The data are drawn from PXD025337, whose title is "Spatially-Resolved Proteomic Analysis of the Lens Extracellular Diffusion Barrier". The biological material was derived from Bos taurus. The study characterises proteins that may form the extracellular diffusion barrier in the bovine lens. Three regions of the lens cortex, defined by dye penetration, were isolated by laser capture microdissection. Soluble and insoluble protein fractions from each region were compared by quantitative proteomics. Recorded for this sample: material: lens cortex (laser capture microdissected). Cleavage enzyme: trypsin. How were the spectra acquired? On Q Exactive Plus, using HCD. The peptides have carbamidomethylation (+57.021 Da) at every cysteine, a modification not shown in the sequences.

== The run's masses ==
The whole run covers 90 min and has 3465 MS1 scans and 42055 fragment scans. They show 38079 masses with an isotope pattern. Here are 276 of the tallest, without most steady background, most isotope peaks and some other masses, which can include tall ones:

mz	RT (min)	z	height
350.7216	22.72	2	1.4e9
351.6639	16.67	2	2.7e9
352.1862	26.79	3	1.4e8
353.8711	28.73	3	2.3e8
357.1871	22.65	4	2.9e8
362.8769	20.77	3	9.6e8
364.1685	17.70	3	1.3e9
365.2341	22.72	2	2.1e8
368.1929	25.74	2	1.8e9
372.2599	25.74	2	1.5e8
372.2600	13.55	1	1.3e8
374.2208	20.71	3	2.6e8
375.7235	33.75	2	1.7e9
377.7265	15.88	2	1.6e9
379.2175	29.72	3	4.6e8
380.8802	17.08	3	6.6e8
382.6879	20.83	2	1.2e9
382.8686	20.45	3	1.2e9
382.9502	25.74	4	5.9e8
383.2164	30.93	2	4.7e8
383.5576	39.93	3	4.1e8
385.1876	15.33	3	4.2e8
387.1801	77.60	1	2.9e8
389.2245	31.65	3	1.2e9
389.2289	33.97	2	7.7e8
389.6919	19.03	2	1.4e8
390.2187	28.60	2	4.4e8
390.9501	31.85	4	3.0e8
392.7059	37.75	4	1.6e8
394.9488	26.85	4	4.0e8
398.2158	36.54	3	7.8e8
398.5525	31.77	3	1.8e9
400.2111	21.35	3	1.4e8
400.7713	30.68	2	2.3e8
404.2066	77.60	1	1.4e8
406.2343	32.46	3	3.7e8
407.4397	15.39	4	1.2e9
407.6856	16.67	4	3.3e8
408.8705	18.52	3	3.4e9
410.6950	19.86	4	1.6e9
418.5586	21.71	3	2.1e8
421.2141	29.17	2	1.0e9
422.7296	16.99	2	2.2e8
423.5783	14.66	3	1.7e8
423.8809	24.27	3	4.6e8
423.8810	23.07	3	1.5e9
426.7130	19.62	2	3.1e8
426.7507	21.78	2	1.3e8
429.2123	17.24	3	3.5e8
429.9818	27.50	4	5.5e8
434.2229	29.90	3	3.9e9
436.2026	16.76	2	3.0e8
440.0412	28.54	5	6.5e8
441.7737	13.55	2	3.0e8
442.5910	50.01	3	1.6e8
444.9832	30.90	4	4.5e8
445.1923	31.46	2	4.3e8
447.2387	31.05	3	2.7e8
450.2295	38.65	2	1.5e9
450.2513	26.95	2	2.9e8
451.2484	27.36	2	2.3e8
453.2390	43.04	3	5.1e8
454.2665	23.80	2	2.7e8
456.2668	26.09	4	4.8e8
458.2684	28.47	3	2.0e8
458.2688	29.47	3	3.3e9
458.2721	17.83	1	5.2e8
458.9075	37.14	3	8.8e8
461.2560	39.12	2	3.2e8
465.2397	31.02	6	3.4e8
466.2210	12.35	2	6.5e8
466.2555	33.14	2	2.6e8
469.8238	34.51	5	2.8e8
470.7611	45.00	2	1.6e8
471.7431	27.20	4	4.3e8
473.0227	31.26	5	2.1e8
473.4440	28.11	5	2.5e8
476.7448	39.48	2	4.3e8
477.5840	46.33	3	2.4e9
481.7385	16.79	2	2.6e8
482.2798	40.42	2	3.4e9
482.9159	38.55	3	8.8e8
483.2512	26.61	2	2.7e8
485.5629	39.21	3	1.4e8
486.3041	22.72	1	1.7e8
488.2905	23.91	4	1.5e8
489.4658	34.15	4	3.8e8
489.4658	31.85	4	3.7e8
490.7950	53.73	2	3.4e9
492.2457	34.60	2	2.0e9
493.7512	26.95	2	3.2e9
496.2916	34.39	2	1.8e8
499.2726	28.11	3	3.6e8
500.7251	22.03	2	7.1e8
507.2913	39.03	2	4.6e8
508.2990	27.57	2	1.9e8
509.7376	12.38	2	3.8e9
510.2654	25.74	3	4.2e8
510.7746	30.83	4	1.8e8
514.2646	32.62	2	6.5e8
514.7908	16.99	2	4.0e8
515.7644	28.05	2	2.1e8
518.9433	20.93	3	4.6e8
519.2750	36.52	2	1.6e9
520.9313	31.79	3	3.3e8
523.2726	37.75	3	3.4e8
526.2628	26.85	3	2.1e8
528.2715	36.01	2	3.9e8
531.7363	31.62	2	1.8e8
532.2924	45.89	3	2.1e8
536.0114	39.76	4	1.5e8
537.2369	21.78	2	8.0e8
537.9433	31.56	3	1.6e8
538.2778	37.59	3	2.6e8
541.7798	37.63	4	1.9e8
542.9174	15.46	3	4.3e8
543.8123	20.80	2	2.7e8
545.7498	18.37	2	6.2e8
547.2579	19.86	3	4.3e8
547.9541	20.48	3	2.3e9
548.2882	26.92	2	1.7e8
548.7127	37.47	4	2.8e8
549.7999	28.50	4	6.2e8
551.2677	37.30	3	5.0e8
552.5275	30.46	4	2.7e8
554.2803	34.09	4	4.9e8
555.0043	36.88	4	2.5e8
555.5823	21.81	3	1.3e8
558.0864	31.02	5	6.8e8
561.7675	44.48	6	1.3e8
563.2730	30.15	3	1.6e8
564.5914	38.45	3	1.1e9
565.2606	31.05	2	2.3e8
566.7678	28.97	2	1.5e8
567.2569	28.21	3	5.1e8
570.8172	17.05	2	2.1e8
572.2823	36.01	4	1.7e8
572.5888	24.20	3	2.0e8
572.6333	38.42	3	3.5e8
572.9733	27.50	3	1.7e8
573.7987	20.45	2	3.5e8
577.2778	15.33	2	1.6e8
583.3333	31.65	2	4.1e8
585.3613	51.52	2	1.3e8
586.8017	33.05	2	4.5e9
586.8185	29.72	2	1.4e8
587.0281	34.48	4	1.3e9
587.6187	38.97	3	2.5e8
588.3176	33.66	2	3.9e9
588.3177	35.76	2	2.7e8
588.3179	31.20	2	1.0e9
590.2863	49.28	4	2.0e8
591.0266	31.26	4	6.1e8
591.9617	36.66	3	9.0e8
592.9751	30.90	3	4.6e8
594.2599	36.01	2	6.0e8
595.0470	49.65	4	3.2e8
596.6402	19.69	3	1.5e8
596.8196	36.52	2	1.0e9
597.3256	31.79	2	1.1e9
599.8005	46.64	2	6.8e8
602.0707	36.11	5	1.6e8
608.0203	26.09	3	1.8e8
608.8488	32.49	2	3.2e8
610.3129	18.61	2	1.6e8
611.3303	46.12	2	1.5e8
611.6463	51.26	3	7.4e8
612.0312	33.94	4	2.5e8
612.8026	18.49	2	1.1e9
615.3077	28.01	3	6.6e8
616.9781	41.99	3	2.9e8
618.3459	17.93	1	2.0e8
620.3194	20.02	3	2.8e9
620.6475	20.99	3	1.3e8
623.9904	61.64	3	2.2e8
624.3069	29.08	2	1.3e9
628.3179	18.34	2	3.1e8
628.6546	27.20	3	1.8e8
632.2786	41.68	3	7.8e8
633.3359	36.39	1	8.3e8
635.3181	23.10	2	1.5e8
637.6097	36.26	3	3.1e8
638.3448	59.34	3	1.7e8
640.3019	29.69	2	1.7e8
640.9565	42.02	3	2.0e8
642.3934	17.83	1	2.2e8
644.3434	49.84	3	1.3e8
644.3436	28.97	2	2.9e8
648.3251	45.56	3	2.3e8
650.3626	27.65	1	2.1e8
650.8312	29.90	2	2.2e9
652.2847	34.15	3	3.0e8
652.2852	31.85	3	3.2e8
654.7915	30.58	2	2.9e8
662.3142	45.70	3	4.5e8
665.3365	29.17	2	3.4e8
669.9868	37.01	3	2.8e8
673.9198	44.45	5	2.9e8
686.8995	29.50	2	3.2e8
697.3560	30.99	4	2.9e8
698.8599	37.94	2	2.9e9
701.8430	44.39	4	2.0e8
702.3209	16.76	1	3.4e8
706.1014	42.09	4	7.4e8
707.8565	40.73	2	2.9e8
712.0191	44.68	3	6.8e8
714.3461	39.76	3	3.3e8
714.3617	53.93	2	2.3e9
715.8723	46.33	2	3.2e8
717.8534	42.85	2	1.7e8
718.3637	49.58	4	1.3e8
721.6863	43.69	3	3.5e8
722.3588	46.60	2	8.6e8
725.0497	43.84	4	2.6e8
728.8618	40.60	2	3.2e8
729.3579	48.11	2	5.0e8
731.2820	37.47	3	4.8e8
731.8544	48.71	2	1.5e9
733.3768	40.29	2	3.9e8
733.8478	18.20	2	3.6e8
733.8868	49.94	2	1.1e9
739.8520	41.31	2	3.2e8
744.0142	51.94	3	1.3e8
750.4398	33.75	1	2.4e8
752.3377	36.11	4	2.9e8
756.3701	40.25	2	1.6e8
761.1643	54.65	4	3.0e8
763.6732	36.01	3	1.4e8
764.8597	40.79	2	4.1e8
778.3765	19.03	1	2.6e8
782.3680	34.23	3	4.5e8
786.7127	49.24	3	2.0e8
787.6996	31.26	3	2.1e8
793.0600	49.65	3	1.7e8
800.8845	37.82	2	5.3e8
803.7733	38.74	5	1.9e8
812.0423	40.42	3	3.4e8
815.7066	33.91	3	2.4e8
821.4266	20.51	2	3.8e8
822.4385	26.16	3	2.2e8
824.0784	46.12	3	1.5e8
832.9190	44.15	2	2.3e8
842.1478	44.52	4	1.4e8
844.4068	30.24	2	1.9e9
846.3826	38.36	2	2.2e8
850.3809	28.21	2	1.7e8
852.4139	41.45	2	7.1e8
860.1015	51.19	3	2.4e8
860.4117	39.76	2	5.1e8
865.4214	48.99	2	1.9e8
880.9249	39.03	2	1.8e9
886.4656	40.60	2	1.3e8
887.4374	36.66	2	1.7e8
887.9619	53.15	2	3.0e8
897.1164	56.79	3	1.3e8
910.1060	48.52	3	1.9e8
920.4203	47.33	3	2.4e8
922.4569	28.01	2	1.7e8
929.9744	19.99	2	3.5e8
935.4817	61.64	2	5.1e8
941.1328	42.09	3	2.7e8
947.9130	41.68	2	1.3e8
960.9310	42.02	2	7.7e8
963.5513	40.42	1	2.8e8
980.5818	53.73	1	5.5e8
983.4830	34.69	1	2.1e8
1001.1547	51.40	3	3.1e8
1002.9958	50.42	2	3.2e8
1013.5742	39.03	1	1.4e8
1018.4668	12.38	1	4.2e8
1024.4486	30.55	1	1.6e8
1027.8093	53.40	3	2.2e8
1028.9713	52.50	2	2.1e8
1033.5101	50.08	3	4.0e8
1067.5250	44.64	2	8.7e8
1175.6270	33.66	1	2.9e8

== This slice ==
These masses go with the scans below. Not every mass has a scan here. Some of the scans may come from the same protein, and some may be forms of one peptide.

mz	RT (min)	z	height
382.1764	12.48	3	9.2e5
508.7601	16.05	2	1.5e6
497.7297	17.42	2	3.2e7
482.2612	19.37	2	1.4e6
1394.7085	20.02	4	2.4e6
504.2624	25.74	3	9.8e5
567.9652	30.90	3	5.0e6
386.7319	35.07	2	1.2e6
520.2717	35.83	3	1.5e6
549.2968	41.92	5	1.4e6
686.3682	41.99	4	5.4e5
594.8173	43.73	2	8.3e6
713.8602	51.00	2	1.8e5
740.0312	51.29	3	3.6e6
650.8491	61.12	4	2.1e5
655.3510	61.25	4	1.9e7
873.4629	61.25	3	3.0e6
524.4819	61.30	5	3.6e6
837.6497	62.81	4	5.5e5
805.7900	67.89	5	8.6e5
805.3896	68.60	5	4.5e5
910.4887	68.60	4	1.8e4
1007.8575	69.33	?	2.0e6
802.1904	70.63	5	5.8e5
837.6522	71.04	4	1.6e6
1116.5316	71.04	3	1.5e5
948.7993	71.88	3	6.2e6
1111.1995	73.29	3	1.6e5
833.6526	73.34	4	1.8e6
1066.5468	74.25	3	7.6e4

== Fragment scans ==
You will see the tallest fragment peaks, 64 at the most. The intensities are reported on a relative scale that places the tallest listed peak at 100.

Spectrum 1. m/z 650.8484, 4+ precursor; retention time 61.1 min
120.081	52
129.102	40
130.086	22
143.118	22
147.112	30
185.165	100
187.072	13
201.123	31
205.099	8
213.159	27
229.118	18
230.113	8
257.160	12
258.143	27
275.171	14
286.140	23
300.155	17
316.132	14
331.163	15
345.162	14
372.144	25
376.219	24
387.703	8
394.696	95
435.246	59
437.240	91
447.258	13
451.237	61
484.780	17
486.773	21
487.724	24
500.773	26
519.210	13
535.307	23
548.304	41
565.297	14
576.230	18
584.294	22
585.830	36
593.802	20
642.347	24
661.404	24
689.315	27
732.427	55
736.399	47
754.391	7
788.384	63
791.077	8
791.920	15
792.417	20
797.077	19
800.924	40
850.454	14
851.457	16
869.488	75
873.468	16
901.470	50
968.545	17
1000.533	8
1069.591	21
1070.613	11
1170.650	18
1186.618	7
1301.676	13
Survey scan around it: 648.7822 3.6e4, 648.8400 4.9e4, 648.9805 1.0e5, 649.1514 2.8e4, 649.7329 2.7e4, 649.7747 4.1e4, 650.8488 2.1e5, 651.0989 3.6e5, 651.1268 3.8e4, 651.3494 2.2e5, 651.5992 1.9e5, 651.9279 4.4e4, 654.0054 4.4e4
Proposed peptide: VIHD(-18.01)HFGIVEGLMTTVHAITATQK
Probability: 85%
Lower-ranked matches: something unlisted (15%)
Ions assigned: 147.112 [y1 +K] | 275.171 [y2 +Q] | 376.219 [y3 +T] | 447.258 [y4 +A] | 548.304 [y5 +T] | 732.427 [y7 +AI] | 869.488 [y8 +H] | 435.246 [y8^2] | 968.545 [y9 +V] | 484.780 [y9^2] | 1069.591 [y10 +T] | 535.307 [y10^2] | 1170.650 [y11 +T] | 585.830 [y11^2] | 1301.676 [y12 +M] | 736.399 [y14^2 +GL] | 800.924 [y15^2 +E] | 850.454 [y16^2 +V] | 213.159 [b2 +VI] | 584.294 [b5 +HD(-18.01)H] | 788.384 [b7 +FG] | 394.696 [b7^2] | 901.470 [b8 +I] | 451.237 [b8^2] | 1000.533 [b9 +V] | 500.773 [b9^2] | 565.297 [b10^2 +E] | 1186.618 [b11 +G] | 593.802 [b11^2] | 129.102 [y1-H2O] | 130.086 [y1-NH3] | 257.160 [y2-H2O] | 258.143 [y2-NH3] | 642.347 [y12-H2O^2] | 791.920 [y15-H2O^2] | 792.417 [y15-NH3^2] | 185.165 [a2] | 873.468 [a8] | 187.072 [int(EG)] | 201.123 [int(TV)] | 205.099 [int(FG)] | 229.118 [int(VE)] | 230.113 [int(TQ)] | 286.140 [int(VEG)] | 300.155 [int(EGL)] | 372.144 [int(HD(-18.01)H)] | 519.210 [int(HD(-18.01)HF)] | 120.081 [F immonium]

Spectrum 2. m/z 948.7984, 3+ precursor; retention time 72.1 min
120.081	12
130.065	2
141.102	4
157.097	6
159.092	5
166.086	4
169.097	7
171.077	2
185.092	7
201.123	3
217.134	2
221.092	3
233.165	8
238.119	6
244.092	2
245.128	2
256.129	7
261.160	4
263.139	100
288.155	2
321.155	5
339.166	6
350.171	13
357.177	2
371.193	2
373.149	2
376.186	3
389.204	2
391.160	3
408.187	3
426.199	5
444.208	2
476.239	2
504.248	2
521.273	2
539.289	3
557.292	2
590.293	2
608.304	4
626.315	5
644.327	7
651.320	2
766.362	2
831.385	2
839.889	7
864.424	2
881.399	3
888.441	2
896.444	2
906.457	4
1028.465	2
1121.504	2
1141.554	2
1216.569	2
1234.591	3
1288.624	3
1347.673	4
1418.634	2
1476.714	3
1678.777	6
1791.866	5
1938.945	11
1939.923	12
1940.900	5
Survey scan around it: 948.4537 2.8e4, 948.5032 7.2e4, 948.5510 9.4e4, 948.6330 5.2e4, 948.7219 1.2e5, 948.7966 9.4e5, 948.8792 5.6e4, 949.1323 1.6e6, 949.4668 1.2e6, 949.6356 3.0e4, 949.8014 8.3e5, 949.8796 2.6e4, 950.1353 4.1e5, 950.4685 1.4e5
Proposed peptide: not identified

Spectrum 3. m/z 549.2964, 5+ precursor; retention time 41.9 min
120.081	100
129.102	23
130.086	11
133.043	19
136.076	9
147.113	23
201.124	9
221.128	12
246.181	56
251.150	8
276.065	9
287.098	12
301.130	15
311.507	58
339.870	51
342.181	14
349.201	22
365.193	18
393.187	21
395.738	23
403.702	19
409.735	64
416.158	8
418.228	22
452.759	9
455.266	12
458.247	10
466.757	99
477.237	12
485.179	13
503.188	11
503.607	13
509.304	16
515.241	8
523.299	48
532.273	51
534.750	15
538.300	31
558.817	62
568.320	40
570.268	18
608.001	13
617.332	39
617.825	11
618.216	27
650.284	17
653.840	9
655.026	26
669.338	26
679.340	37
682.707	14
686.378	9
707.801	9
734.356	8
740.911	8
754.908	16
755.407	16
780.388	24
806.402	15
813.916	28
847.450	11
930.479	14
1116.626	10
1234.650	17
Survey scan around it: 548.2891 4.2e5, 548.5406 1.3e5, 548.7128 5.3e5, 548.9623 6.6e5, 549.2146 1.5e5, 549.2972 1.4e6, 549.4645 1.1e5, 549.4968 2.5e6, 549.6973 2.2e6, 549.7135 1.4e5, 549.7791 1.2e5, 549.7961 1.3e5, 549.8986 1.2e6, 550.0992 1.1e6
Proposed peptide: RKPADLHNLAPGTHPPFLTFNGDVK
Probability: 99%
Lower-ranked matches: n/a
Ions assigned: 147.113 [y1 +K] | 246.181 [y2 +V] | 418.228 [y4 +GD] | 532.273 [y5 +N] | 679.340 [y6 +F] | 780.388 [y7 +T] | 1234.650 [y11] | 617.825 [y11^2] | 813.916 [y15^2] | 568.320 [b5] | 409.735 [b7^2 +LH] | 466.757 [b8^2 +N] | 311.507 [b8^3] | 523.299 [b9^2 +L] | 349.201 [b9^3] | 1116.626 [b10 +A] | 558.817 [b10^2] | 686.378 [b13^2 +PGT] | 754.908 [b14^2 +H] | 503.607 [b14^3] | 617.332 [b17^3 +PPF] | 655.026 [b18^3 +L] | 129.102 [y1-H2O] | 130.086 [y1-NH3] | 515.241 [y5-NH3] | 458.247 [b8-NH3^2] | 251.150 [int(LH)] | 287.098 [int(NGD)] | 342.181 [int(PPF)] | 365.193 [int(LHN)] | 393.187 [int(PGTH)] | 455.266 [int(PPFL)] | 120.081 [F immonium] | 755.407 [b14^2 M+1]

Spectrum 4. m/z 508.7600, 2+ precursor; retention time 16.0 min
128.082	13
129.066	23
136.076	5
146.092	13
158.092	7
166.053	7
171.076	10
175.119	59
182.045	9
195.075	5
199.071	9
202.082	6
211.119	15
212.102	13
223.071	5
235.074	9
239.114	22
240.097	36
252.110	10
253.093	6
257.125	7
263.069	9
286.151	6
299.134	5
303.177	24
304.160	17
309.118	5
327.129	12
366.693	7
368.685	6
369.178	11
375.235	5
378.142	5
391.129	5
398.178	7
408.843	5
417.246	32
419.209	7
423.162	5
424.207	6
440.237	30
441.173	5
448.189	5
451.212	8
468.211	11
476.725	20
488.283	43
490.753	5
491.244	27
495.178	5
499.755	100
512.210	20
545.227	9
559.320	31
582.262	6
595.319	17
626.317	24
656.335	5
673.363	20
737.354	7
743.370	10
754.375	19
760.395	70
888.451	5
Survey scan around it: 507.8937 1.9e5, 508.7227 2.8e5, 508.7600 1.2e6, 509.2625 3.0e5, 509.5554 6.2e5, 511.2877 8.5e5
Proposed peptide: QQSNAALER
Probability: 99%
Lower-ranked matches: n/a
Ions assigned: 175.119 [y1 +R] | 304.160 [y2 +E] | 417.246 [y3 +L] | 488.283 [y4 +A] | 559.320 [y5 +A] | 673.363 [y6 +N] | 760.395 [y7 +S] | 888.451 [y8 +Q] | 257.125 [b2 +QQ] | 158.092 [y1-NH3] | 286.151 [y2-H2O] | 656.335 [y6-NH3] | 743.370 [y7-NH3] | 239.114 [b2-H2O] | 240.097 [b2-NH3] | 327.129 [b3-NH3] | 441.173 [b4-NH3] | 512.210 [b5-NH3] | 582.262 [b6-H2O] | 499.755 [parent-H2O^2] | 202.082 [int(SN)]
Likely co-fragmented peptide: DM(+15.99)QWHQR (2+), giving 263.069 [b2] | 303.177 [y2] | 391.129 [b3] | 440.237 [y3] | 626.317 [y4] | 754.375 [y5]

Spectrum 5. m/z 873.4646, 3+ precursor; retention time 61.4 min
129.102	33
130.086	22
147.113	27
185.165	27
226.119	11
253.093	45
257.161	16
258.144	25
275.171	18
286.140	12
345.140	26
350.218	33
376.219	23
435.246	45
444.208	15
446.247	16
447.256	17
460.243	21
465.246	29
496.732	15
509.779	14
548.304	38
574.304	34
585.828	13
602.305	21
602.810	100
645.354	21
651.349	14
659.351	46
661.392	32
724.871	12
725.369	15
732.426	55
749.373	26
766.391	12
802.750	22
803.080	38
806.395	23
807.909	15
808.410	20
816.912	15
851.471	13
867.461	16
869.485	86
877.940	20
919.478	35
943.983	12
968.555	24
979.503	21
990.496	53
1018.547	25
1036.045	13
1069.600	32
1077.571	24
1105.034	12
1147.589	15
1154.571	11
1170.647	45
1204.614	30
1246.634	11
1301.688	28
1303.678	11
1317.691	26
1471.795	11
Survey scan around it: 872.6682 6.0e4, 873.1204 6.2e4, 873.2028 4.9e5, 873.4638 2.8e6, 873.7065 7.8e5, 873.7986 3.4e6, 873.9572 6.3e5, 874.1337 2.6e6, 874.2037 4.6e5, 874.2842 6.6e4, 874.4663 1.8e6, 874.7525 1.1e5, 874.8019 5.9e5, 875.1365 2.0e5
Relative to scan 1, the neutral mass is about 18.01 Da heavier. Recurring here: scan 1's y7, y8, y8^2, y9, y10, y11, y11^2 and y12. Moved by the same mass, divided by the ion's charge: scan 1's b5 to 602.305, b7 to 806.395, b8 to 919.478, b8^2 to 460.243, b9 to 1018.547.
Proposed peptide: VIHDHFGIVEGLMTTVHAITATQK
Probability: 99%
Lower-ranked matches: n/a
Ions assigned: 147.113 [y1 +K] | 275.171 [y2 +Q] | 376.219 [y3 +T] | 447.256 [y4 +A] | 548.304 [y5 +T] | 661.392 [y6 +I] | 732.426 [y7 +A] | 869.485 [y8 +H] | 435.246 [y8^2] | 968.555 [y9 +V] | 1069.600 [y10 +T] | 1170.647 [y11 +T] | 585.828 [y11^2] | 1301.688 [y12 +M] | 651.349 [y12^2] | 1471.795 [y14 +GL] | 1077.571 [y20^2] | 802.750 [y22^3 +HD] | 350.218 [b3 +VIH] | 465.246 [b4 +D] | 602.305 [b5 +H] | 749.373 [b6 +F] | 806.395 [b7 +G] | 919.478 [b8 +I] | 460.243 [b8^2] | 1018.547 [b9 +V] | 509.779 [b9^2] | 1147.589 [b10 +E] | 574.304 [b10^2] | 1204.614 [b11 +G] | 602.810 [b11^2] | 1317.691 [b12 +L] | 659.351 [b12^2] | 724.871 [b13^2 +M] | 943.983 [b17^2] | 979.503 [b18^2 +A] | 1036.045 [b19^2 +I] | 129.102 [y1-H2O] | 130.086 [y1-NH3] | 257.161 [y2-H2O] | 258.144 [y2-NH3] | 851.471 [y8-H2O] | 766.391 [b14-H2O^2] | 816.912 [b15-H2O^2] | 185.165 [a2] | 867.461 [parent-H2O^3] | 253.093 [int(HD)] | 286.140 [int(VEG)] | 725.369 [b13^2 M+1] | 803.080 [y22^3 M+1]

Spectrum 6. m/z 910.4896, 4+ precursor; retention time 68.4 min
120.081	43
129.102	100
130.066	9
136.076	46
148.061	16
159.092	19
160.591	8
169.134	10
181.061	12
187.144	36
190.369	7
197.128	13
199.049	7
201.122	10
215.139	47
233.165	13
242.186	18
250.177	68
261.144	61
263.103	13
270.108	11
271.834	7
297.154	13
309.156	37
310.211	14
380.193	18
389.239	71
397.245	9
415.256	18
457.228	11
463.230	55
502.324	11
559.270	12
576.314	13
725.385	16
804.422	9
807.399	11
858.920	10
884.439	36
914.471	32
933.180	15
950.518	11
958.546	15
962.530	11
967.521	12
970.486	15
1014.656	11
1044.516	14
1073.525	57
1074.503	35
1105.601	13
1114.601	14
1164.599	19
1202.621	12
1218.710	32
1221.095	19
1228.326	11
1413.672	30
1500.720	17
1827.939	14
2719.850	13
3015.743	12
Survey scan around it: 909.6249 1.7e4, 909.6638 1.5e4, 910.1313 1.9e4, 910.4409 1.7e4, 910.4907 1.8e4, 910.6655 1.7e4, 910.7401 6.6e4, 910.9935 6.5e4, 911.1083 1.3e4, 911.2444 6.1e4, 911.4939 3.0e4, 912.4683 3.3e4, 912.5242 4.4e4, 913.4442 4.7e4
Proposed peptide: LTISPDYAYGATGHPGIIPPNATLIFDVELLKLE
Probability: 90%
Lower-ranked matches: n/a
Ions assigned: 148.061 [y1 +E] | 261.144 [y2 +L] | 389.239 [y3 +K] | 502.324 [y4 +L] | 958.546 [y8] | 1105.601 [y9 +F] | 1218.710 [y10 +I] | 950.518 [y27^3] | 215.139 [b2 +LT] | 415.256 [b4 +IS] | 1827.939 [b18] | 914.471 [b18^2] | 197.128 [b2-H2O] | 310.211 [b3-H2O] | 397.245 [b4-H2O] | 1202.621 [b24-NH3^2] | 187.144 [a2] | 309.156 [int(PPN)] | 380.193 [int(PPNA)] | 457.228 [int(DVEL)] | 120.081 [F immonium] | 136.076 [Y immonium]

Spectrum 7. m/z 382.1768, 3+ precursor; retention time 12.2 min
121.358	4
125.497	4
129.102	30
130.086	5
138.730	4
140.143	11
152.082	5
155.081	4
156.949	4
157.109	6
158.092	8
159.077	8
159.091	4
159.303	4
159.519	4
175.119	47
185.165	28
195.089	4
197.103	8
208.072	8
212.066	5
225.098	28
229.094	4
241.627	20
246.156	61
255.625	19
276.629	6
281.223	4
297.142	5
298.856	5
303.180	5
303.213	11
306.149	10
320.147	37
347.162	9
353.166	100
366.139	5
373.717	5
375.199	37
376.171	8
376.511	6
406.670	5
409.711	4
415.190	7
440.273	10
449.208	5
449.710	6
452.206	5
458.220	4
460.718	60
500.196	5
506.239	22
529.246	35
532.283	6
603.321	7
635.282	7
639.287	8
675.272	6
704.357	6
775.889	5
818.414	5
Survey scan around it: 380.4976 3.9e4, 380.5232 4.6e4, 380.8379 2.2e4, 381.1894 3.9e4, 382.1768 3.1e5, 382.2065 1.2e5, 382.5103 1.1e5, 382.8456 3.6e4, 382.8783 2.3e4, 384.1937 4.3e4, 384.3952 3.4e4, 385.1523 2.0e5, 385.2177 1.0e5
Proposed peptide: SHREEMEAR
Probability: 99%
Lower-ranked matches: n/a
Ions assigned: 175.119 [y1 +R] | 246.156 [y2 +A] | 375.199 [y3 +E] | 506.239 [y4 +M] | 635.282 [y5 +E] | 460.718 [y7^2 +RE] | 529.246 [y8^2 +H] | 353.166 [y8^3] | 225.098 [b2 +SH] | 255.625 [b4^2 +RE] | 639.287 [b5 +E] | 320.147 [b5^2] | 157.109 [y1-H2O] | 158.092 [y1-NH3] | 452.206 [y7-NH3^2] | 197.103 [a2] | 376.171 [parent-H2O^3]

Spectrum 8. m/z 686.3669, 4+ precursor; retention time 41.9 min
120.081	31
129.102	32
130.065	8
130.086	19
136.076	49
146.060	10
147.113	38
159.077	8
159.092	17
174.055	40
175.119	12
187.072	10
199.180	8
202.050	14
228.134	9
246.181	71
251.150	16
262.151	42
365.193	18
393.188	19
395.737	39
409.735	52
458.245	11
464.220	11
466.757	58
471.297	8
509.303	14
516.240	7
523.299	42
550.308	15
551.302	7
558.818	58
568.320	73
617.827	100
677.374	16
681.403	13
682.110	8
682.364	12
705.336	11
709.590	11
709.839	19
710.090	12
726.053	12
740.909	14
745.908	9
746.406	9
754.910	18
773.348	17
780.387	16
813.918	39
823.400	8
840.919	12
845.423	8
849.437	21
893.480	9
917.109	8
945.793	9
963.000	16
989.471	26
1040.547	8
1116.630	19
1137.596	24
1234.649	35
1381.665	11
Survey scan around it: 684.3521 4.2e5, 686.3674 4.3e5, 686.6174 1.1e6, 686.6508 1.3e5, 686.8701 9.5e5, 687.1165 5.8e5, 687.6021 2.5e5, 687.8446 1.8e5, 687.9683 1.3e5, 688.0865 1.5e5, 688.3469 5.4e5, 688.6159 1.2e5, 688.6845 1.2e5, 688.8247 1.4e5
The same neutral mass as scan 3, at another charge and at about the same time. Recurring here: scan 3's b10^2, b14^2, y1, y2, y7, y11, y11^2 and y15^2.
Proposed peptide: RKPADLHNLAPGTHPPFLTFNGDVK
Probability: 99%
Lower-ranked matches: n/a
Ions assigned: 147.113 [y1 +K] | 246.181 [y2 +V] | 780.387 [y7] | 893.480 [y8 +L] | 1040.547 [y9 +F] | 1137.596 [y10 +P] | 1234.649 [y11 +P] | 617.827 [y11^2] | 813.918 [y15^2] | 849.437 [y16^2 +A] | 963.000 [y18^2 +NL] | 568.320 [b5] | 681.403 [b6 +L] | 409.735 [b7^2 +H] | 466.757 [b8^2 +N] | 523.299 [b9^2 +L] | 1116.630 [b10 +A] | 558.818 [b10^2] | 754.910 [b14^2] | 129.102 [y1-H2O] | 130.086 [y1-NH3] | 840.919 [y16-NH3^2] | 550.308 [b5-H2O] | 458.245 [b8-NH3^2] | 677.374 [b13-H2O^2] | 745.908 [b14-H2O^2] | 682.110 [parent-NH3^4] | 159.077 [int(GT)] | 187.072 [int(AD)] | 228.134 [int(NL)] | 251.150 [int(LH)] | 365.193 [int(LHN)] | 393.188 [int(PGTH)] | 120.081 [F immonium] | 682.364 [parent-NH3^4 M+1] | 746.406 [b14-H2O^2 M+1]

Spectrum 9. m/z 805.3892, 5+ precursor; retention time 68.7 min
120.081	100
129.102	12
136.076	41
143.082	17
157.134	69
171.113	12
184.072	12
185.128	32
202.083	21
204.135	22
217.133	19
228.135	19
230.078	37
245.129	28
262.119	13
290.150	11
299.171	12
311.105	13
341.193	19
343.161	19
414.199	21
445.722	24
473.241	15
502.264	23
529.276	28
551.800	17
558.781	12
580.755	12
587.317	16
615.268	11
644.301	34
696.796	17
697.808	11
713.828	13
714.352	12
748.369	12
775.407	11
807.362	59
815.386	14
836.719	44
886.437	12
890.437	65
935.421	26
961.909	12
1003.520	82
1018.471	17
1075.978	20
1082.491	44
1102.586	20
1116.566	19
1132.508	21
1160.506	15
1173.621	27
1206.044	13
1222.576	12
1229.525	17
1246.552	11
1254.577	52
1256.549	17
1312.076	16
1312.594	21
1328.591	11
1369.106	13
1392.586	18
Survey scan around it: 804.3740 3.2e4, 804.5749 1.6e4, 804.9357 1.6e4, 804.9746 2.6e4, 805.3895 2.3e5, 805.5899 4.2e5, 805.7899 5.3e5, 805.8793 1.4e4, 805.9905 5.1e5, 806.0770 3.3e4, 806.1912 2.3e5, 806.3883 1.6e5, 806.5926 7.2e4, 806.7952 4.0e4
Proposed peptide: AAFNSGKVDIVAINDPFIDLHYMVYM(+15.99)FQYDSTHGK
Probability: 99%
Lower-ranked matches: n/a
Ions assigned: 204.135 [y2 +GK] | 341.193 [y3 +H] | 529.276 [y5 +ST] | 644.301 [y6 +D] | 807.362 [y7 +Y] | 935.421 [y8 +Q] | 1082.491 [y9 +F] | 1229.525 [y10 +M(+15.99)] | 615.268 [y10^2] | 1392.586 [y11 +Y] | 696.796 [y11^2] | 961.909 [y15^2] | 1075.978 [y17^2 +DL] | 1132.508 [y18^2 +I] | 1206.044 [y19^2 +F] | 1254.577 [y20^2 +P] | 836.719 [y20^3] | 1312.076 [y21^2 +D] | 1369.106 [y22^2 +N] | 143.082 [b2 +AA] | 290.150 [b3 +F] | 775.407 [b8] | 890.437 [b9 +D] | 445.722 [b9^2] | 1003.520 [b10 +I] | 502.264 [b10^2] | 1102.586 [b11 +V] | 551.800 [b11^2] | 1173.621 [b12 +A] | 587.317 [b12^2] | 129.102 [y1-H2O] | 1328.591 [y11-CH4SO] | 1222.576 [y20-CH4SO^2] | 157.134 [int(AI-CO)] | 171.113 [int(VA)] | 184.072 [int(NS-H2O)] | 185.128 [int(AI)] | 202.083 [int(NS)] | 217.133 [int(PF-CO)] | 228.135 [int(IN)] | 230.078 [int(ND)] | 245.129 [int(PF)] | 262.119 [int(FN)] | 299.171 [int(AIN)] | 311.105 [int(YM(+15.99))] | 343.161 [int(IND)] | 414.199 [int(AIND)] | 473.241 [int(DPFI)] | 120.081 [F immonium] | 136.076 [Y immonium]

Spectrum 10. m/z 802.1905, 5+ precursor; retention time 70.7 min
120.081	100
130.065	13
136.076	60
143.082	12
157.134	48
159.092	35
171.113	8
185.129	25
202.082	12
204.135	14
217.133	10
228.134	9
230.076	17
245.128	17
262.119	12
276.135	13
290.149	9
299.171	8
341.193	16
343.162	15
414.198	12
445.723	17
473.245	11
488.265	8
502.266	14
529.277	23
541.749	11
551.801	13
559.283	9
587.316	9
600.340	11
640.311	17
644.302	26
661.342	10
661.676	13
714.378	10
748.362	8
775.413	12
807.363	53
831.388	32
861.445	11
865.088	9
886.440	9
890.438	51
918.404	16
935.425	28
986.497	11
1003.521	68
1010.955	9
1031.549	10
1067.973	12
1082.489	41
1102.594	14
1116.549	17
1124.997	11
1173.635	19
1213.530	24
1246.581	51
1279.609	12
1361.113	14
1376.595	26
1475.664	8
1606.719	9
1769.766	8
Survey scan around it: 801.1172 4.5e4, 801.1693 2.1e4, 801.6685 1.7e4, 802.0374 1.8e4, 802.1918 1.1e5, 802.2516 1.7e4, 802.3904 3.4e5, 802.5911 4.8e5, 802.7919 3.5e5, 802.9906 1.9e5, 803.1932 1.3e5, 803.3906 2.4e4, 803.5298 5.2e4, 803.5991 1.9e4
Against scan 9, this peptide measures about 15.99 Da lighter. Recurring here: scan 9's b12^2, y2, y3, y5, y6, y7, y8 and y9. Shifted by that mass, divided by the ion's charge: that scan's y10 to 1213.530, y11 to 1376.595, y17^2 to 1067.973, y20^2 to 1246.581, y20^3 to 831.388.
Proposed peptide: AAFNSGKVDIVAINDPFIDLHYMVYMFQYDSTHGK
Probability: 99%
Lower-ranked matches: n/a
Ions assigned: 204.135 [y2 +GK] | 341.193 [y3 +H] | 529.277 [y5 +ST] | 644.302 [y6 +D] | 807.363 [y7 +Y] | 935.425 [y8 +Q] | 1082.489 [y9 +F] | 541.749 [y9^2] | 1213.530 [y10 +M] | 1376.595 [y11 +Y] | 1475.664 [y12 +V] | 1606.719 [y13 +M] | 1769.766 [y14 +Y] | 1067.973 [y17^2 +DLH] | 1246.581 [y20^2 +PFI] | 831.388 [y20^3] | 1361.113 [y22^2 +ND] | 143.082 [b2 +AA] | 290.149 [b3 +F] | 775.413 [b8] | 890.438 [b9 +D] | 445.723 [b9^2] | 1003.521 [b10 +I] | 502.266 [b10^2] | 1102.594 [b11 +V] | 551.801 [b11^2] | 1173.635 [b12 +A] | 587.316 [b12^2] | 918.404 [y8-NH3] | 986.497 [b10-NH3] | 157.134 [int(AI-CO)] | 171.113 [int(VA)] | 185.129 [int(AI)] | 202.082 [int(NS)] | 217.133 [int(PF-CO)] | 228.134 [int(IN)] | 230.076 [int(ND)] | 245.128 [int(PF)] | 262.119 [int(FN)] | 276.135 [int(FQ)] | 299.171 [int(AIN)] | 343.162 [int(IND)] | 414.198 [int(AIND)] | 120.081 [F immonium] | 136.076 [Y immonium]

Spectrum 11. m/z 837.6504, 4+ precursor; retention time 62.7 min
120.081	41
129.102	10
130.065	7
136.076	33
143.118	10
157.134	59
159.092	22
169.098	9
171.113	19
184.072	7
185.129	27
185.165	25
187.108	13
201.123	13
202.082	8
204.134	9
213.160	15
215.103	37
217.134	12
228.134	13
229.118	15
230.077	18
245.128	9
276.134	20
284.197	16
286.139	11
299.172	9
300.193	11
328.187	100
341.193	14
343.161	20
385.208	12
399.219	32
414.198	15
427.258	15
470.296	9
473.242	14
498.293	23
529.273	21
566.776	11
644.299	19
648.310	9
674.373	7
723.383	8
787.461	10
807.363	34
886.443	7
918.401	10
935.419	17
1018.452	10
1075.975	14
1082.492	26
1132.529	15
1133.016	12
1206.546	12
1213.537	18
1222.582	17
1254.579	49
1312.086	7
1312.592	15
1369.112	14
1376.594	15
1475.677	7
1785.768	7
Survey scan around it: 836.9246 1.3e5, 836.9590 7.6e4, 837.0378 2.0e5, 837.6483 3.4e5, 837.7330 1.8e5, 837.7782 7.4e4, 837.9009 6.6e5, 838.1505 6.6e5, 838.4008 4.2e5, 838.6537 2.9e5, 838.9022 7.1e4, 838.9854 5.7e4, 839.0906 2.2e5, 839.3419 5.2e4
Compared with scan 9, the neutral mass is about 675.34 Da lighter. Shared peaks include that scan's y7, y8, y9, y17^2, y18^2, y20^2, y21^2 and y22^2. Shifted by that mass: that scan's b9 to 215.103 (b2 here), b10 to 328.187 (b3 here), b11 to 427.258 (b4 here), b12 to 498.293 (b5 here).
Proposed peptide: VDIVAINDPFIDLHYM(+15.99)VYMFQYDSTHGK
Probability: 99%
Lower-ranked matches: n/a
Ions assigned: 204.134 [y2 +GK] | 341.193 [y3 +H] | 529.273 [y5 +ST] | 644.299 [y6 +D] | 807.363 [y7 +Y] | 935.419 [y8 +Q] | 1082.492 [y9 +F] | 1213.537 [y10 +M] | 1376.594 [y11 +Y] | 1475.677 [y12 +V] | 1785.768 [y14 +YM(+15.99)] | 1018.452 [y16^2 +LH] | 1075.975 [y17^2 +D] | 1132.529 [y18^2 +I] | 1254.579 [y20^2 +PF] | 1312.086 [y21^2 +D] | 1369.112 [y22^2 +N] | 215.103 [b2 +VD] | 328.187 [b3 +I] | 427.258 [b4 +V] | 498.293 [b5 +A] | 129.102 [y1-H2O] | 918.401 [y8-NH3] | 187.108 [a2] | 300.193 [a3] | 470.296 [a5] | 143.118 [int(VA-CO)] | 157.134 [int(AI-CO)] | 171.113 [int(VA)] | 185.129 [int(AI)] | 185.165 [int(IV-CO)] | 201.123 [int(DI-CO)] | 202.082 [int(ND-CO)] | 213.160 [int(IV)] | 217.134 [int(PF-CO)] | 228.134 [int(IN)] | 229.118 [int(DI)] | 230.077 [int(ND)] | 245.128 [int(PF)] | 276.134 [int(FQ)] | 284.197 [int(IVA)] | 299.172 [int(AIN)] | 343.161 [int(IND)] | 414.198 [int(AIND)] | 473.242 [int(DPFI)] | 723.383 [int(PFIDLH)] | 120.081 [F immonium] | 136.076 [Y immonium] | 1312.592 [y21^2 M+1]

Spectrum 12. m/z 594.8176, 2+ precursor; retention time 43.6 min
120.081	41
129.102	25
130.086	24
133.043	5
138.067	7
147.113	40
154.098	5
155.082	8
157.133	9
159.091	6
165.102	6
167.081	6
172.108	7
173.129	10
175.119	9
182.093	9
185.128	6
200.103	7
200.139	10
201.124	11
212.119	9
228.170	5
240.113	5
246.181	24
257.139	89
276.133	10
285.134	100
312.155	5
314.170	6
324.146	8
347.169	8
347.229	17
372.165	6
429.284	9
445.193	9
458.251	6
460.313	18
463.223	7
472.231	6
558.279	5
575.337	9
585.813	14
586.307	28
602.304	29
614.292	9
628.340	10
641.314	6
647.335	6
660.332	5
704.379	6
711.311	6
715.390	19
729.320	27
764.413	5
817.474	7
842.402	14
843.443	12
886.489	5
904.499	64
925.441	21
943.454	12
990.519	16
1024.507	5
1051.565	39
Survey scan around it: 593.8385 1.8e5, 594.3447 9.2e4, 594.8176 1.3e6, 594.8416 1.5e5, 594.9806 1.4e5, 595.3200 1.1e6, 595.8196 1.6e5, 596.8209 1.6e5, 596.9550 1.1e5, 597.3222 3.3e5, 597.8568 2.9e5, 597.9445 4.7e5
Proposed peptide: HFSLEDLTVK
Probability: 75%
Lower-ranked matches: something unlisted (25%)
Ions assigned: 147.113 [y1 +K] | 246.181 [y2 +V] | 347.229 [y3 +T] | 460.313 [y4 +L] | 575.337 [y5 +D] | 704.379 [y6 +E] | 817.474 [y7 +L] | 904.499 [y8 +S] | 1051.565 [y9 +F] | 285.134 [b2 +HF] | 372.165 [b3 +S] | 614.292 [b5 +LE] | 729.320 [b6 +D] | 842.402 [b7 +L] | 943.454 [b8 +T] | 472.231 [b8^2] | 129.102 [y1-H2O] | 130.086 [y1-NH3] | 228.170 [y2-H2O] | 886.489 [y8-H2O] | 711.311 [b6-H2O] | 925.441 [b8-H2O] | 463.223 [b8-H2O^2] | 1024.507 [b9-H2O] | 257.139 [a2] | 585.813 [parent-H2O^2] | 586.307 [parent-NH3^2] | 173.129 [int(SL-CO)] | 201.124 [int(SL)] | 445.193 [int(SLED)] | 120.081 [F immonium]

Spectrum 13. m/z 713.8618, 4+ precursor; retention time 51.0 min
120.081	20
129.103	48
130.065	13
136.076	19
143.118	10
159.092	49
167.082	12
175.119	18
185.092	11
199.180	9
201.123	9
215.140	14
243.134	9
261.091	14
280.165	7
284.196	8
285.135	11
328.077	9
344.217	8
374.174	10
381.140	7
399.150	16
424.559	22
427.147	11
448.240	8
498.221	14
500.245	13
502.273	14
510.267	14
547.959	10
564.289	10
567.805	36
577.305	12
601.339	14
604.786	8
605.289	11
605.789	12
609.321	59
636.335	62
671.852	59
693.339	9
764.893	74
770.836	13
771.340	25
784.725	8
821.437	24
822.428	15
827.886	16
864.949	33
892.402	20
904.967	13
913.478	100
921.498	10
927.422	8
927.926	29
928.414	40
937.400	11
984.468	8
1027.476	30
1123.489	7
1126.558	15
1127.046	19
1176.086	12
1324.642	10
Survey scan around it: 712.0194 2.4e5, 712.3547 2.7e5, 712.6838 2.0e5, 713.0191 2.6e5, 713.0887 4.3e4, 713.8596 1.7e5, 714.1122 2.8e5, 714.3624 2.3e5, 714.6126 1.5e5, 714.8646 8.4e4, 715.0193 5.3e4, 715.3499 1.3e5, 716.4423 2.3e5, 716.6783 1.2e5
Proposed peptide: not identified

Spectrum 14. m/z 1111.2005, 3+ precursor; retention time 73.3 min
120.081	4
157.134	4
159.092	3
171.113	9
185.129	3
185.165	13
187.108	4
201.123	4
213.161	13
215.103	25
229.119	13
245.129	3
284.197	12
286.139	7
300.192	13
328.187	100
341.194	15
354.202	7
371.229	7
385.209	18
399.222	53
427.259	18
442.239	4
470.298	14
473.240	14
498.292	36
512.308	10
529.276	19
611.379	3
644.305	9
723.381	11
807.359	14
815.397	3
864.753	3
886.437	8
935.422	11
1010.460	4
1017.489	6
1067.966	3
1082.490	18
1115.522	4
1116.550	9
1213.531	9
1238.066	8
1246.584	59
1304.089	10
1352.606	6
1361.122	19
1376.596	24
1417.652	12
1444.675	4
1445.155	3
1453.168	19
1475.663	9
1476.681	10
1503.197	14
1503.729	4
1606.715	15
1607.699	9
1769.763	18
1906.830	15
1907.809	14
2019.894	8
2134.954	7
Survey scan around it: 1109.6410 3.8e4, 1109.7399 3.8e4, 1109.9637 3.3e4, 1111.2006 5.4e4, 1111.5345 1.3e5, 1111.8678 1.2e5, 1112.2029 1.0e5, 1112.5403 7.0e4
Relative to scan 11, this peptide measures about 15.99 Da lighter. Recurring here: scan 11's y5, y6, y7, y8, y9, y10, y11 and y12. Shifted by that mass, divided by the ion's charge: scan 11's y14 to 1769.763, y16^2 to 1010.460, y17^2 to 1067.966, y20^2 to 1246.584, y21^2 to 1304.089.
Proposed peptide: VDIVAINDPFIDLHYMVYMFQYDSTHGK
Probability: 99%
Lower-ranked matches: n/a
Ions assigned: 341.194 [y3 +HGK] | 442.239 [y4 +T] | 529.276 [y5 +S] | 644.305 [y6 +D] | 807.359 [y7 +Y] | 935.422 [y8 +Q] | 1082.490 [y9 +F] | 1213.531 [y10 +M] | 1376.596 [y11 +Y] | 1475.663 [y12 +V] | 1606.715 [y13 +M] | 1769.763 [y14 +Y] | 1906.830 [y15 +H] | 2019.894 [y16 +L] | 1010.460 [y16^2] | 2134.954 [y17 +D] | 1067.966 [y17^2] | 1246.584 [y20^2 +PFI] | 1304.089 [y21^2 +D] | 1361.122 [y22^2 +N] | 1417.652 [y23^2 +I] | 1453.168 [y24^2 +A] | 215.103 [b2 +VD] | 328.187 [b3 +I] | 427.259 [b4 +V] | 498.292 [b5 +A] | 611.379 [b6 +I] | 1115.522 [y18-H2O^2] | 1238.066 [y20-NH3^2] | 1352.606 [y22-NH3^2] | 1444.675 [y24-NH3^2] | 1116.550 [b19-H2O^2] | 187.108 [a2] | 300.192 [a3] | 470.298 [a5] | 157.134 [int(AI-CO)] | 171.113 [int(VA)] | 185.129 [int(AI)] | 185.165 [int(IV-CO)] | 201.123 [int(DI-CO)] | 213.161 [int(IV)] | 229.119 [int(DI)] | 245.129 [int(PF)] | 284.197 [int(IVA)] | 399.222 [int(DIVA)] | 473.240 [int(DPFI)] | 723.381 [int(PFIDLH)] | 120.081 [F immonium]

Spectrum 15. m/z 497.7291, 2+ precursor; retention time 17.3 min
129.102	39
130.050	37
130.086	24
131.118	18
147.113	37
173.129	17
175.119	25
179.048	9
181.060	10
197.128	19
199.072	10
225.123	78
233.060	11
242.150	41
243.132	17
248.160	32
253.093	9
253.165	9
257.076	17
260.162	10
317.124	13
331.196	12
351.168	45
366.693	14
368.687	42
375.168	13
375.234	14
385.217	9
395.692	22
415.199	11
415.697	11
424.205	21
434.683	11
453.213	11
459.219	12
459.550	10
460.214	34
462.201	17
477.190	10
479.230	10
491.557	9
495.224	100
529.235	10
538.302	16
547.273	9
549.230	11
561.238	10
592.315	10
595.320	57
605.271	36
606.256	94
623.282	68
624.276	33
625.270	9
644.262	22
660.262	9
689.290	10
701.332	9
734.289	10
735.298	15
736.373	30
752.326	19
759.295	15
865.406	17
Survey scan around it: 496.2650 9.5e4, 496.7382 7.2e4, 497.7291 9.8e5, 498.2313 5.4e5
Proposed peptide: no confident match

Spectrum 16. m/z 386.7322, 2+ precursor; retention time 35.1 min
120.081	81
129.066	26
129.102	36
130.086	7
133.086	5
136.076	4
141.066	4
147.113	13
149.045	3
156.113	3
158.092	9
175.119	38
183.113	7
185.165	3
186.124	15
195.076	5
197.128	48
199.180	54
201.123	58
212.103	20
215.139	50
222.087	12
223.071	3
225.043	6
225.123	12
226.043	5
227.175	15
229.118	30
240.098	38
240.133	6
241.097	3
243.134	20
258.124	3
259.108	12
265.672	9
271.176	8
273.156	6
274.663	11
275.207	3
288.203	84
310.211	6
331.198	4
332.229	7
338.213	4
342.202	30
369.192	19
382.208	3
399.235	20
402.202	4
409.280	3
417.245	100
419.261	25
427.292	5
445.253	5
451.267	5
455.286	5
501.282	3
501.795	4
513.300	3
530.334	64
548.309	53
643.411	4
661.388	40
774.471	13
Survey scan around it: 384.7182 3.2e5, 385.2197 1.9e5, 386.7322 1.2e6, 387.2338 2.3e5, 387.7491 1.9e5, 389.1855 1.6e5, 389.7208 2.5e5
Proposed peptide: ELLAAGAK
Probability: 90%
Lower-ranked matches: n/a
Ions assigned: 147.113 [y1 +K] | 417.245 [y5] | 530.334 [y6 +L] | 265.672 [y6^2] | 643.411 [y7 +L] | 243.134 [b2 +EL] | 129.102 [y1-H2O] | 130.086 [y1-NH3] | 201.123 [y2-NH3] | 513.300 [y6-NH3] | 225.123 [b2-H2O] | 215.139 [a2]

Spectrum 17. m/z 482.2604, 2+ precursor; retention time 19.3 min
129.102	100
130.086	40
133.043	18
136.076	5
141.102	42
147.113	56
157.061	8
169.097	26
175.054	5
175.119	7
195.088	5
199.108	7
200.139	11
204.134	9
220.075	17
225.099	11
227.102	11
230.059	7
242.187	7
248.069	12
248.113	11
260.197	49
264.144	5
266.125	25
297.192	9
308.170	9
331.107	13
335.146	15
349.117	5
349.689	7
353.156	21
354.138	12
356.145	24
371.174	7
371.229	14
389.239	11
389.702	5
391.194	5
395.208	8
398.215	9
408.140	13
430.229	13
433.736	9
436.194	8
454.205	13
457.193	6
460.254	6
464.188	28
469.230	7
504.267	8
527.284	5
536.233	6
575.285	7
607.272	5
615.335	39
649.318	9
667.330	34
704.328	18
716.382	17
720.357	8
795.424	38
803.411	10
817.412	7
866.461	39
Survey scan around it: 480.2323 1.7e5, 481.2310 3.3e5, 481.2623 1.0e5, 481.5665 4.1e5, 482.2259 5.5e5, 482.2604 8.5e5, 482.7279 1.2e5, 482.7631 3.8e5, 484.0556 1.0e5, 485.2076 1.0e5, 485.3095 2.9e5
Proposed peptide: PAKYDEIK
Probability: 99%
Lower-ranked matches: n/a
Ions assigned: 147.113 [y1 +K] | 260.197 [y2 +I] | 389.239 [y3 +E] | 504.267 [y4 +D] | 667.330 [y5 +Y] | 795.424 [y6 +K] | 398.215 [y6^2] | 866.461 [y7 +A] | 433.736 [y7^2] | 169.097 [b2 +PA] | 297.192 [b3 +K] | 460.254 [b4 +Y] | 575.285 [b5 +D] | 704.328 [b6 +E] | 817.412 [b7 +I] | 129.102 [y1-H2O] | 130.086 [y1-NH3] | 242.187 [y2-H2O] | 371.229 [y3-H2O] | 649.318 [y5-H2O] | 389.702 [y6-NH3^2] | 141.102 [a2] | 200.139 [int(AK)] | 408.140 [int(YDE)] | 536.233 [int(KYDE)] | 136.076 [Y immonium]

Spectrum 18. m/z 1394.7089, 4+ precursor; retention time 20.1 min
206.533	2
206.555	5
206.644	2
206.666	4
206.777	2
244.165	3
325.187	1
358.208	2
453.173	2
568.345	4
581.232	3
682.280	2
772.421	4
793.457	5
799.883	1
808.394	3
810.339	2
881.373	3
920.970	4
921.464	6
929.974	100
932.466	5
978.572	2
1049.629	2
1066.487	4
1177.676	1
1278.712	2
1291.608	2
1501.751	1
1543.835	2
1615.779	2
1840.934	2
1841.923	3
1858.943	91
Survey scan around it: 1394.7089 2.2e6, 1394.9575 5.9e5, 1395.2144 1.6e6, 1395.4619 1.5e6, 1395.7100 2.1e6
Proposed peptide: no peptide assigned

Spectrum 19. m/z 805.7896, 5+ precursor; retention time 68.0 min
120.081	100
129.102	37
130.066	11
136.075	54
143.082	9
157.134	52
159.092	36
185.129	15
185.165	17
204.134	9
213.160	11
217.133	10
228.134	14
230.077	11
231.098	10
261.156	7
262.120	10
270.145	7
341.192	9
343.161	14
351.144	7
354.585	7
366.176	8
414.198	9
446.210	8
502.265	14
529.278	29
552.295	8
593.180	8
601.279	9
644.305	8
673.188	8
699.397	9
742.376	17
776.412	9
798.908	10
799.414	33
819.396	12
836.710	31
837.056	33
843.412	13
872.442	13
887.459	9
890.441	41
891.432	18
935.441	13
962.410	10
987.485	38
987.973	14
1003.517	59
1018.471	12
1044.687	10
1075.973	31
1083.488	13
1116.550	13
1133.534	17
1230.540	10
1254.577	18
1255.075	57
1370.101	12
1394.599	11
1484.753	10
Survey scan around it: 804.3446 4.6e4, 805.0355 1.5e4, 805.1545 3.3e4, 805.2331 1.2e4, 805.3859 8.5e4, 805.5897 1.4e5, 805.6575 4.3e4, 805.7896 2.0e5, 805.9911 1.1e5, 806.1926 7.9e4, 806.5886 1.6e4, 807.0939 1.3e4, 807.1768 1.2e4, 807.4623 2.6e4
Proposed peptide: AAFNSGKVDIVAINDPFIDLHYMVYM(+15.99)FQYDSTHGK at M+2
Probability: 50%
Lower-ranked matches: AAFNSGKVDIVAINDPFIDLHYM(+15.99)VYMFQYDSTHGK at M+2 (35%); something unlisted (15%)
The site of the modification is ambiguous.
Ions assigned, assuming the first: 204.134 [y2 +GK] | 341.192 [y3 +H] | 529.278 [y5 +ST] | 644.305 [y6 +D] | 1018.471 [y16^2] | 1075.973 [y17^2 +D] | 1254.577 [y20^2 +PFI] | 836.710 [y20^3] | 1083.488 [y27^3] | 1116.550 [y28^3 +V] | 143.082 [b2 +AA] | 890.441 [b9] | 1003.517 [b10 +I] | 502.265 [b10^2] | 129.102 [y1-H2O] | 872.442 [b9-H2O] | 343.161 [int(IND)] | 366.176 [int(DLH)] | 414.198 [int(AIND)] | 120.081 [F immonium] | 136.075 [Y immonium] | 1255.075 [y20^2 M+1]

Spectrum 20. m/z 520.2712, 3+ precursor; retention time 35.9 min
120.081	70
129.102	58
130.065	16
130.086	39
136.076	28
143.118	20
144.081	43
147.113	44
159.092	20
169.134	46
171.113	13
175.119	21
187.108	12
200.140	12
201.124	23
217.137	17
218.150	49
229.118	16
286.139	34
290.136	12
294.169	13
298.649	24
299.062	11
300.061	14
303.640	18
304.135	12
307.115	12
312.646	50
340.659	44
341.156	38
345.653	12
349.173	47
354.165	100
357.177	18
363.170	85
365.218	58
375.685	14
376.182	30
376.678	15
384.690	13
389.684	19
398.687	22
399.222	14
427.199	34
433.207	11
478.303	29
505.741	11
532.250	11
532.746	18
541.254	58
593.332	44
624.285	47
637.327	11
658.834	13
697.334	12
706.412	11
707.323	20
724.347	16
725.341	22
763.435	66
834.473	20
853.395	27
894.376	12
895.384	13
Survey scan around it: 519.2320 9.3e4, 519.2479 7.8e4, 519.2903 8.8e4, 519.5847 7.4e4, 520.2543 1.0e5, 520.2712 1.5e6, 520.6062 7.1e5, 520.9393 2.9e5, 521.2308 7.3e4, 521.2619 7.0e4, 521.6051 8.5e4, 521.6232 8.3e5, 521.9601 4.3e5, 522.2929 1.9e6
Proposed peptide: HRESNTAGIDIFAK
Probability: 99%
Lower-ranked matches: n/a
Ions assigned: 147.113 [y1 +K] | 218.150 [y2 +A] | 365.218 [y3 +F] | 478.303 [y4 +I] | 593.332 [y5 +D] | 706.412 [y6 +I] | 763.435 [y7 +G] | 834.473 [y8 +A] | 294.169 [b2 +HR] | 624.285 [b5 +ESN] | 312.646 [b5^2] | 363.170 [b6^2 +T] | 398.687 [b7^2 +A] | 853.395 [b8 +G] | 427.199 [b8^2] | 541.254 [b10^2 +ID] | 129.102 [y1-H2O] | 130.086 [y1-NH3] | 200.140 [y2-H2O] | 201.124 [y2-NH3] | 303.640 [b5-H2O^2] | 304.135 [b5-NH3^2] | 707.323 [b6-H2O] | 354.165 [b6-H2O^2] | 389.684 [b7-H2O^2] | 532.250 [b10-H2O^2] | 532.746 [b10-NH3^2] | 143.118 [int(GI-CO)] | 171.113 [int(GI)] | 229.118 [int(ID)] | 286.139 [int(GID)] | 357.177 [int(AGID)] | 399.222 [int(GIDI)] | 120.081 [F immonium]

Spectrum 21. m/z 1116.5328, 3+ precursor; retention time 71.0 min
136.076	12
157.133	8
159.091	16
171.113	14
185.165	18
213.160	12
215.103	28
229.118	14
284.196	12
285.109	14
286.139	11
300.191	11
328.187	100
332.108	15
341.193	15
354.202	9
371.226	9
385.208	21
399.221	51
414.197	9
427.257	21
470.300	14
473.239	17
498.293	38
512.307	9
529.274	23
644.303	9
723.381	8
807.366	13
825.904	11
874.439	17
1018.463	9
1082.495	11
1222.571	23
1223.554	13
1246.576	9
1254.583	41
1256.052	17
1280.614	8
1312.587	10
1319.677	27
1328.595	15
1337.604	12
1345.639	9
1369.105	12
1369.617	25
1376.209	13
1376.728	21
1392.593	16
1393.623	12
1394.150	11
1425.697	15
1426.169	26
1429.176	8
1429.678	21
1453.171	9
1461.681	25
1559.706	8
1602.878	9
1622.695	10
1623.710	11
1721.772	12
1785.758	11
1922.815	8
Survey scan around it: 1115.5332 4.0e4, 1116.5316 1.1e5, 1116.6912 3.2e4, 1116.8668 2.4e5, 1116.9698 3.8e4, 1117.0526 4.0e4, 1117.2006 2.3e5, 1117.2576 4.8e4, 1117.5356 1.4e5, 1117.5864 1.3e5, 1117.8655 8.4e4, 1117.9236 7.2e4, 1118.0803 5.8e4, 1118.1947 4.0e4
The same neutral mass as scan 11, in a different charge state, but 8 min later. A modification may sit on another residue here, which would move the fragments between the two sites. Recurring here: that scan's y5, y6, y7, y9, y14, y16^2, y20^2 and y22^2.
Proposed peptide: VDIVAINDPFIDLHYMVYM(+15.99)FQYDSTHGK
Probability: 98%
Lower-ranked matches: n/a
Ions assigned: 341.193 [y3 +HGK] | 529.274 [y5 +ST] | 644.303 [y6 +D] | 807.366 [y7 +Y] | 1082.495 [y9 +FQ] | 1392.593 [y11 +YM(+15.99)] | 1622.695 [y13 +MV] | 1785.758 [y14 +Y] | 1922.815 [y15 +H] | 1018.463 [y16^2 +L] | 1254.583 [y20^2] | 1369.105 [y22^2 +ND] | 215.103 [b2 +VD] | 328.187 [b3 +I] | 427.257 [b4 +V] | 498.293 [b5 +A] | 1328.595 [y11-CH4SO] | 1721.772 [y14-CH4SO] | 1222.571 [y20-CH4SO^2] | 300.191 [a3] | 470.300 [a5] | 284.196 [int(IVA)] | 399.221 [int(DIVA)] | 414.197 [int(AIND)] | 473.239 [int(DPFI)] | 723.381 [int(PFIDLH)] | 136.076 [Y immonium] | 1369.617 [y22^2 M+1] | 1623.710 [y13 M+1]

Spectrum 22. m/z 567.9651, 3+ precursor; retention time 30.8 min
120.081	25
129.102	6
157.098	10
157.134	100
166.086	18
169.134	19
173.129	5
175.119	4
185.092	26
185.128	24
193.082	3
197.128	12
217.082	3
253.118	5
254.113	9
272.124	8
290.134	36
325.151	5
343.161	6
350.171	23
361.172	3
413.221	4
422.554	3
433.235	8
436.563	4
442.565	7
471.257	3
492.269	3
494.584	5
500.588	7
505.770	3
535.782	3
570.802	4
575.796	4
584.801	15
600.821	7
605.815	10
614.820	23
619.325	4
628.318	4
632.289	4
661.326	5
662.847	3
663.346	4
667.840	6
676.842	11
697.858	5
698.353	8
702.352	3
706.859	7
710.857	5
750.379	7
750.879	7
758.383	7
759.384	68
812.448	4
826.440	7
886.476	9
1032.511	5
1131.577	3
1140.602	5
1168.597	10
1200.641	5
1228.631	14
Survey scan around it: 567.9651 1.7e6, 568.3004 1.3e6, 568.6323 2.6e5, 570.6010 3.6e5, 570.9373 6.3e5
Proposed peptide: unknown

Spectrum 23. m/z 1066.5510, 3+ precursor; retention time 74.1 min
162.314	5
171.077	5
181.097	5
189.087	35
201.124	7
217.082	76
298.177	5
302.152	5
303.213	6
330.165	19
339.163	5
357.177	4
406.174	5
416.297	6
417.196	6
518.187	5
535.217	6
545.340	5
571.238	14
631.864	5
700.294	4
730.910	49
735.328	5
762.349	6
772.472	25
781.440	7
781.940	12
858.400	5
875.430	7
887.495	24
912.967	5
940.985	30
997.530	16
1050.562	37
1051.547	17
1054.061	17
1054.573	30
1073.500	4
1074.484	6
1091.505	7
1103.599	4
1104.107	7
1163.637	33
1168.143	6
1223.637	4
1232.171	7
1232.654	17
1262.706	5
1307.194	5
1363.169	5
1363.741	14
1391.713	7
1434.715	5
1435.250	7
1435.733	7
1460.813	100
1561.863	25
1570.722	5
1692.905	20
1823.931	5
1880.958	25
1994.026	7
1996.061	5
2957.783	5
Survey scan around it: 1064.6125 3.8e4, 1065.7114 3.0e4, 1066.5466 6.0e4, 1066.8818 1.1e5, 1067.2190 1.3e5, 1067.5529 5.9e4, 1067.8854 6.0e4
Proposed peptide: SELSGNFEQVILGMMTPTVLYDVQELRK
Probability: 99%
Lower-ranked matches: n/a
Ions assigned: 303.213 [y2 +RK] | 416.297 [y3 +L] | 545.340 [y4 +E] | 772.472 [y6 +VQ] | 887.495 [y7 +D] | 1050.562 [y8 +Y] | 1163.637 [y9 +L] | 1262.706 [y10 +V] | 631.864 [y10^2] | 1363.741 [y11 +T] | 1460.813 [y12 +P] | 730.910 [y12^2] | 1561.863 [y13 +T] | 781.440 [y13^2] | 1692.905 [y14 +M] | 1823.931 [y15 +M] | 1880.958 [y16 +G] | 940.985 [y16^2] | 1994.026 [y17 +L] | 997.530 [y17^2] | 1054.061 [y18^2 +I] | 1103.599 [y19^2 +V] | 1232.171 [y21^2 +EQ] | 1434.715 [y25^2] | 217.082 [b2 +SE] | 330.165 [b3 +L] | 417.196 [b4 +S] | 735.328 [b7 +GNF] | 1091.505 [b10 +EQV] | 1223.637 [y21-NH3^2] | 571.238 [b6-NH3] | 1073.500 [b10-H2O] | 1074.484 [b10-NH3] | 189.087 [a2] | 201.124 [int(LS)] | 298.177 [int(PTV)] | 302.152 [int(LGM)] | 339.163 [int(EQV-H2O)] | 357.177 [int(EQV)] | 406.174 [int(SGNF)] | 781.940 [y13^2 M+1] | 1104.107 [y19^2 M+1]

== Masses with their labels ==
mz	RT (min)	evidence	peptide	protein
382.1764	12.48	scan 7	SHREEMEAR	CBFB
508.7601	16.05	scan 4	QQSNAALER	CLIC5
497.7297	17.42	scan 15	not assigned	-
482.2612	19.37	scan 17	PAKYDEIK	GAPDH
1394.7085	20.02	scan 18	not assigned	-
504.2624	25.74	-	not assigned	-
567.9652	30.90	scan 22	not assigned	-
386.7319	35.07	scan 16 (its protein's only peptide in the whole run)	ELLAAGAK	CPXM1 (rests on one peptide)
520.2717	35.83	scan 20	HRESNTAGIDIFAK	a variant or close relative of CLIC5
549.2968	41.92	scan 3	RKPADLHNLAPGTHPPFLTFNGDVK	CLIC5
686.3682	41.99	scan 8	RKPADLHNLAPGTHPPFLTFNGDVK	CLIC5
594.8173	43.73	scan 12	HFSLEDLTVK (uncertain)	-
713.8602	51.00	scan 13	not assigned	-
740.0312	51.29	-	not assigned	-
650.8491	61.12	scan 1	VIHD(-18.01)HFGIVEGLMTTVHAITATQK	GAPDH
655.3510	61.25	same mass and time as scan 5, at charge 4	VIHDHFGIVEGLMTTVHAITATQK	GAPDH
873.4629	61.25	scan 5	VIHDHFGIVEGLMTTVHAITATQK	GAPDH
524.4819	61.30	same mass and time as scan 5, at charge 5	VIHDHFGIVEGLMTTVHAITATQK	GAPDH
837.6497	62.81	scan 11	VDIVAINDPFIDLHYM(+15.99)VYMFQYDSTHGK	GAPDH
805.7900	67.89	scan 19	AAFNSGKVDIVAINDPFIDLHYMVYM(+15.99)FQYDSTHGK at M+2 (site uncertain)	GAPDH
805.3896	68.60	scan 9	AAFNSGKVDIVAINDPFIDLHYMVYM(+15.99)FQYDSTHGK	GAPDH
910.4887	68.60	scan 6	LTISPDYAYGATGHPGIIPPNATLIFDVELLKLE	FKBP1A
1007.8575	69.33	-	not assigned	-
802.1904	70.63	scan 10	AAFNSGKVDIVAINDPFIDLHYMVYMFQYDSTHGK	GAPDH
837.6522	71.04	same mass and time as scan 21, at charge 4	VDIVAINDPFIDLHYMVYM(+15.99)FQYDSTHGK	GAPDH
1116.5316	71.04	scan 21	VDIVAINDPFIDLHYMVYM(+15.99)FQYDSTHGK	GAPDH
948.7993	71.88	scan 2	not assigned	-
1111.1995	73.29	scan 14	VDIVAINDPFIDLHYMVYMFQYDSTHGK	GAPDH
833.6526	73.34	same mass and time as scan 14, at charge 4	VDIVAINDPFIDLHYMVYMFQYDSTHGK	GAPDH
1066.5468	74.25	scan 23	SELSGNFEQVILGMMTPTVLYDVQELRK	ANXA4

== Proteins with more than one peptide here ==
- Scans 1, 5, 9, 10, 11, 14, 17, 19 and 21: 4 peptides of Glyceraldehyde-3-phosphate dehydrogenase (GAPDH, P10096). These scans cover residues 19-53, 161-184 and 250-257 of its 333 residues.
- Scans 3, 4, 8 and 20: 3 peptides of Chloride intracellular channel protein 5 (CLIC5, P35526) or of its close relatives.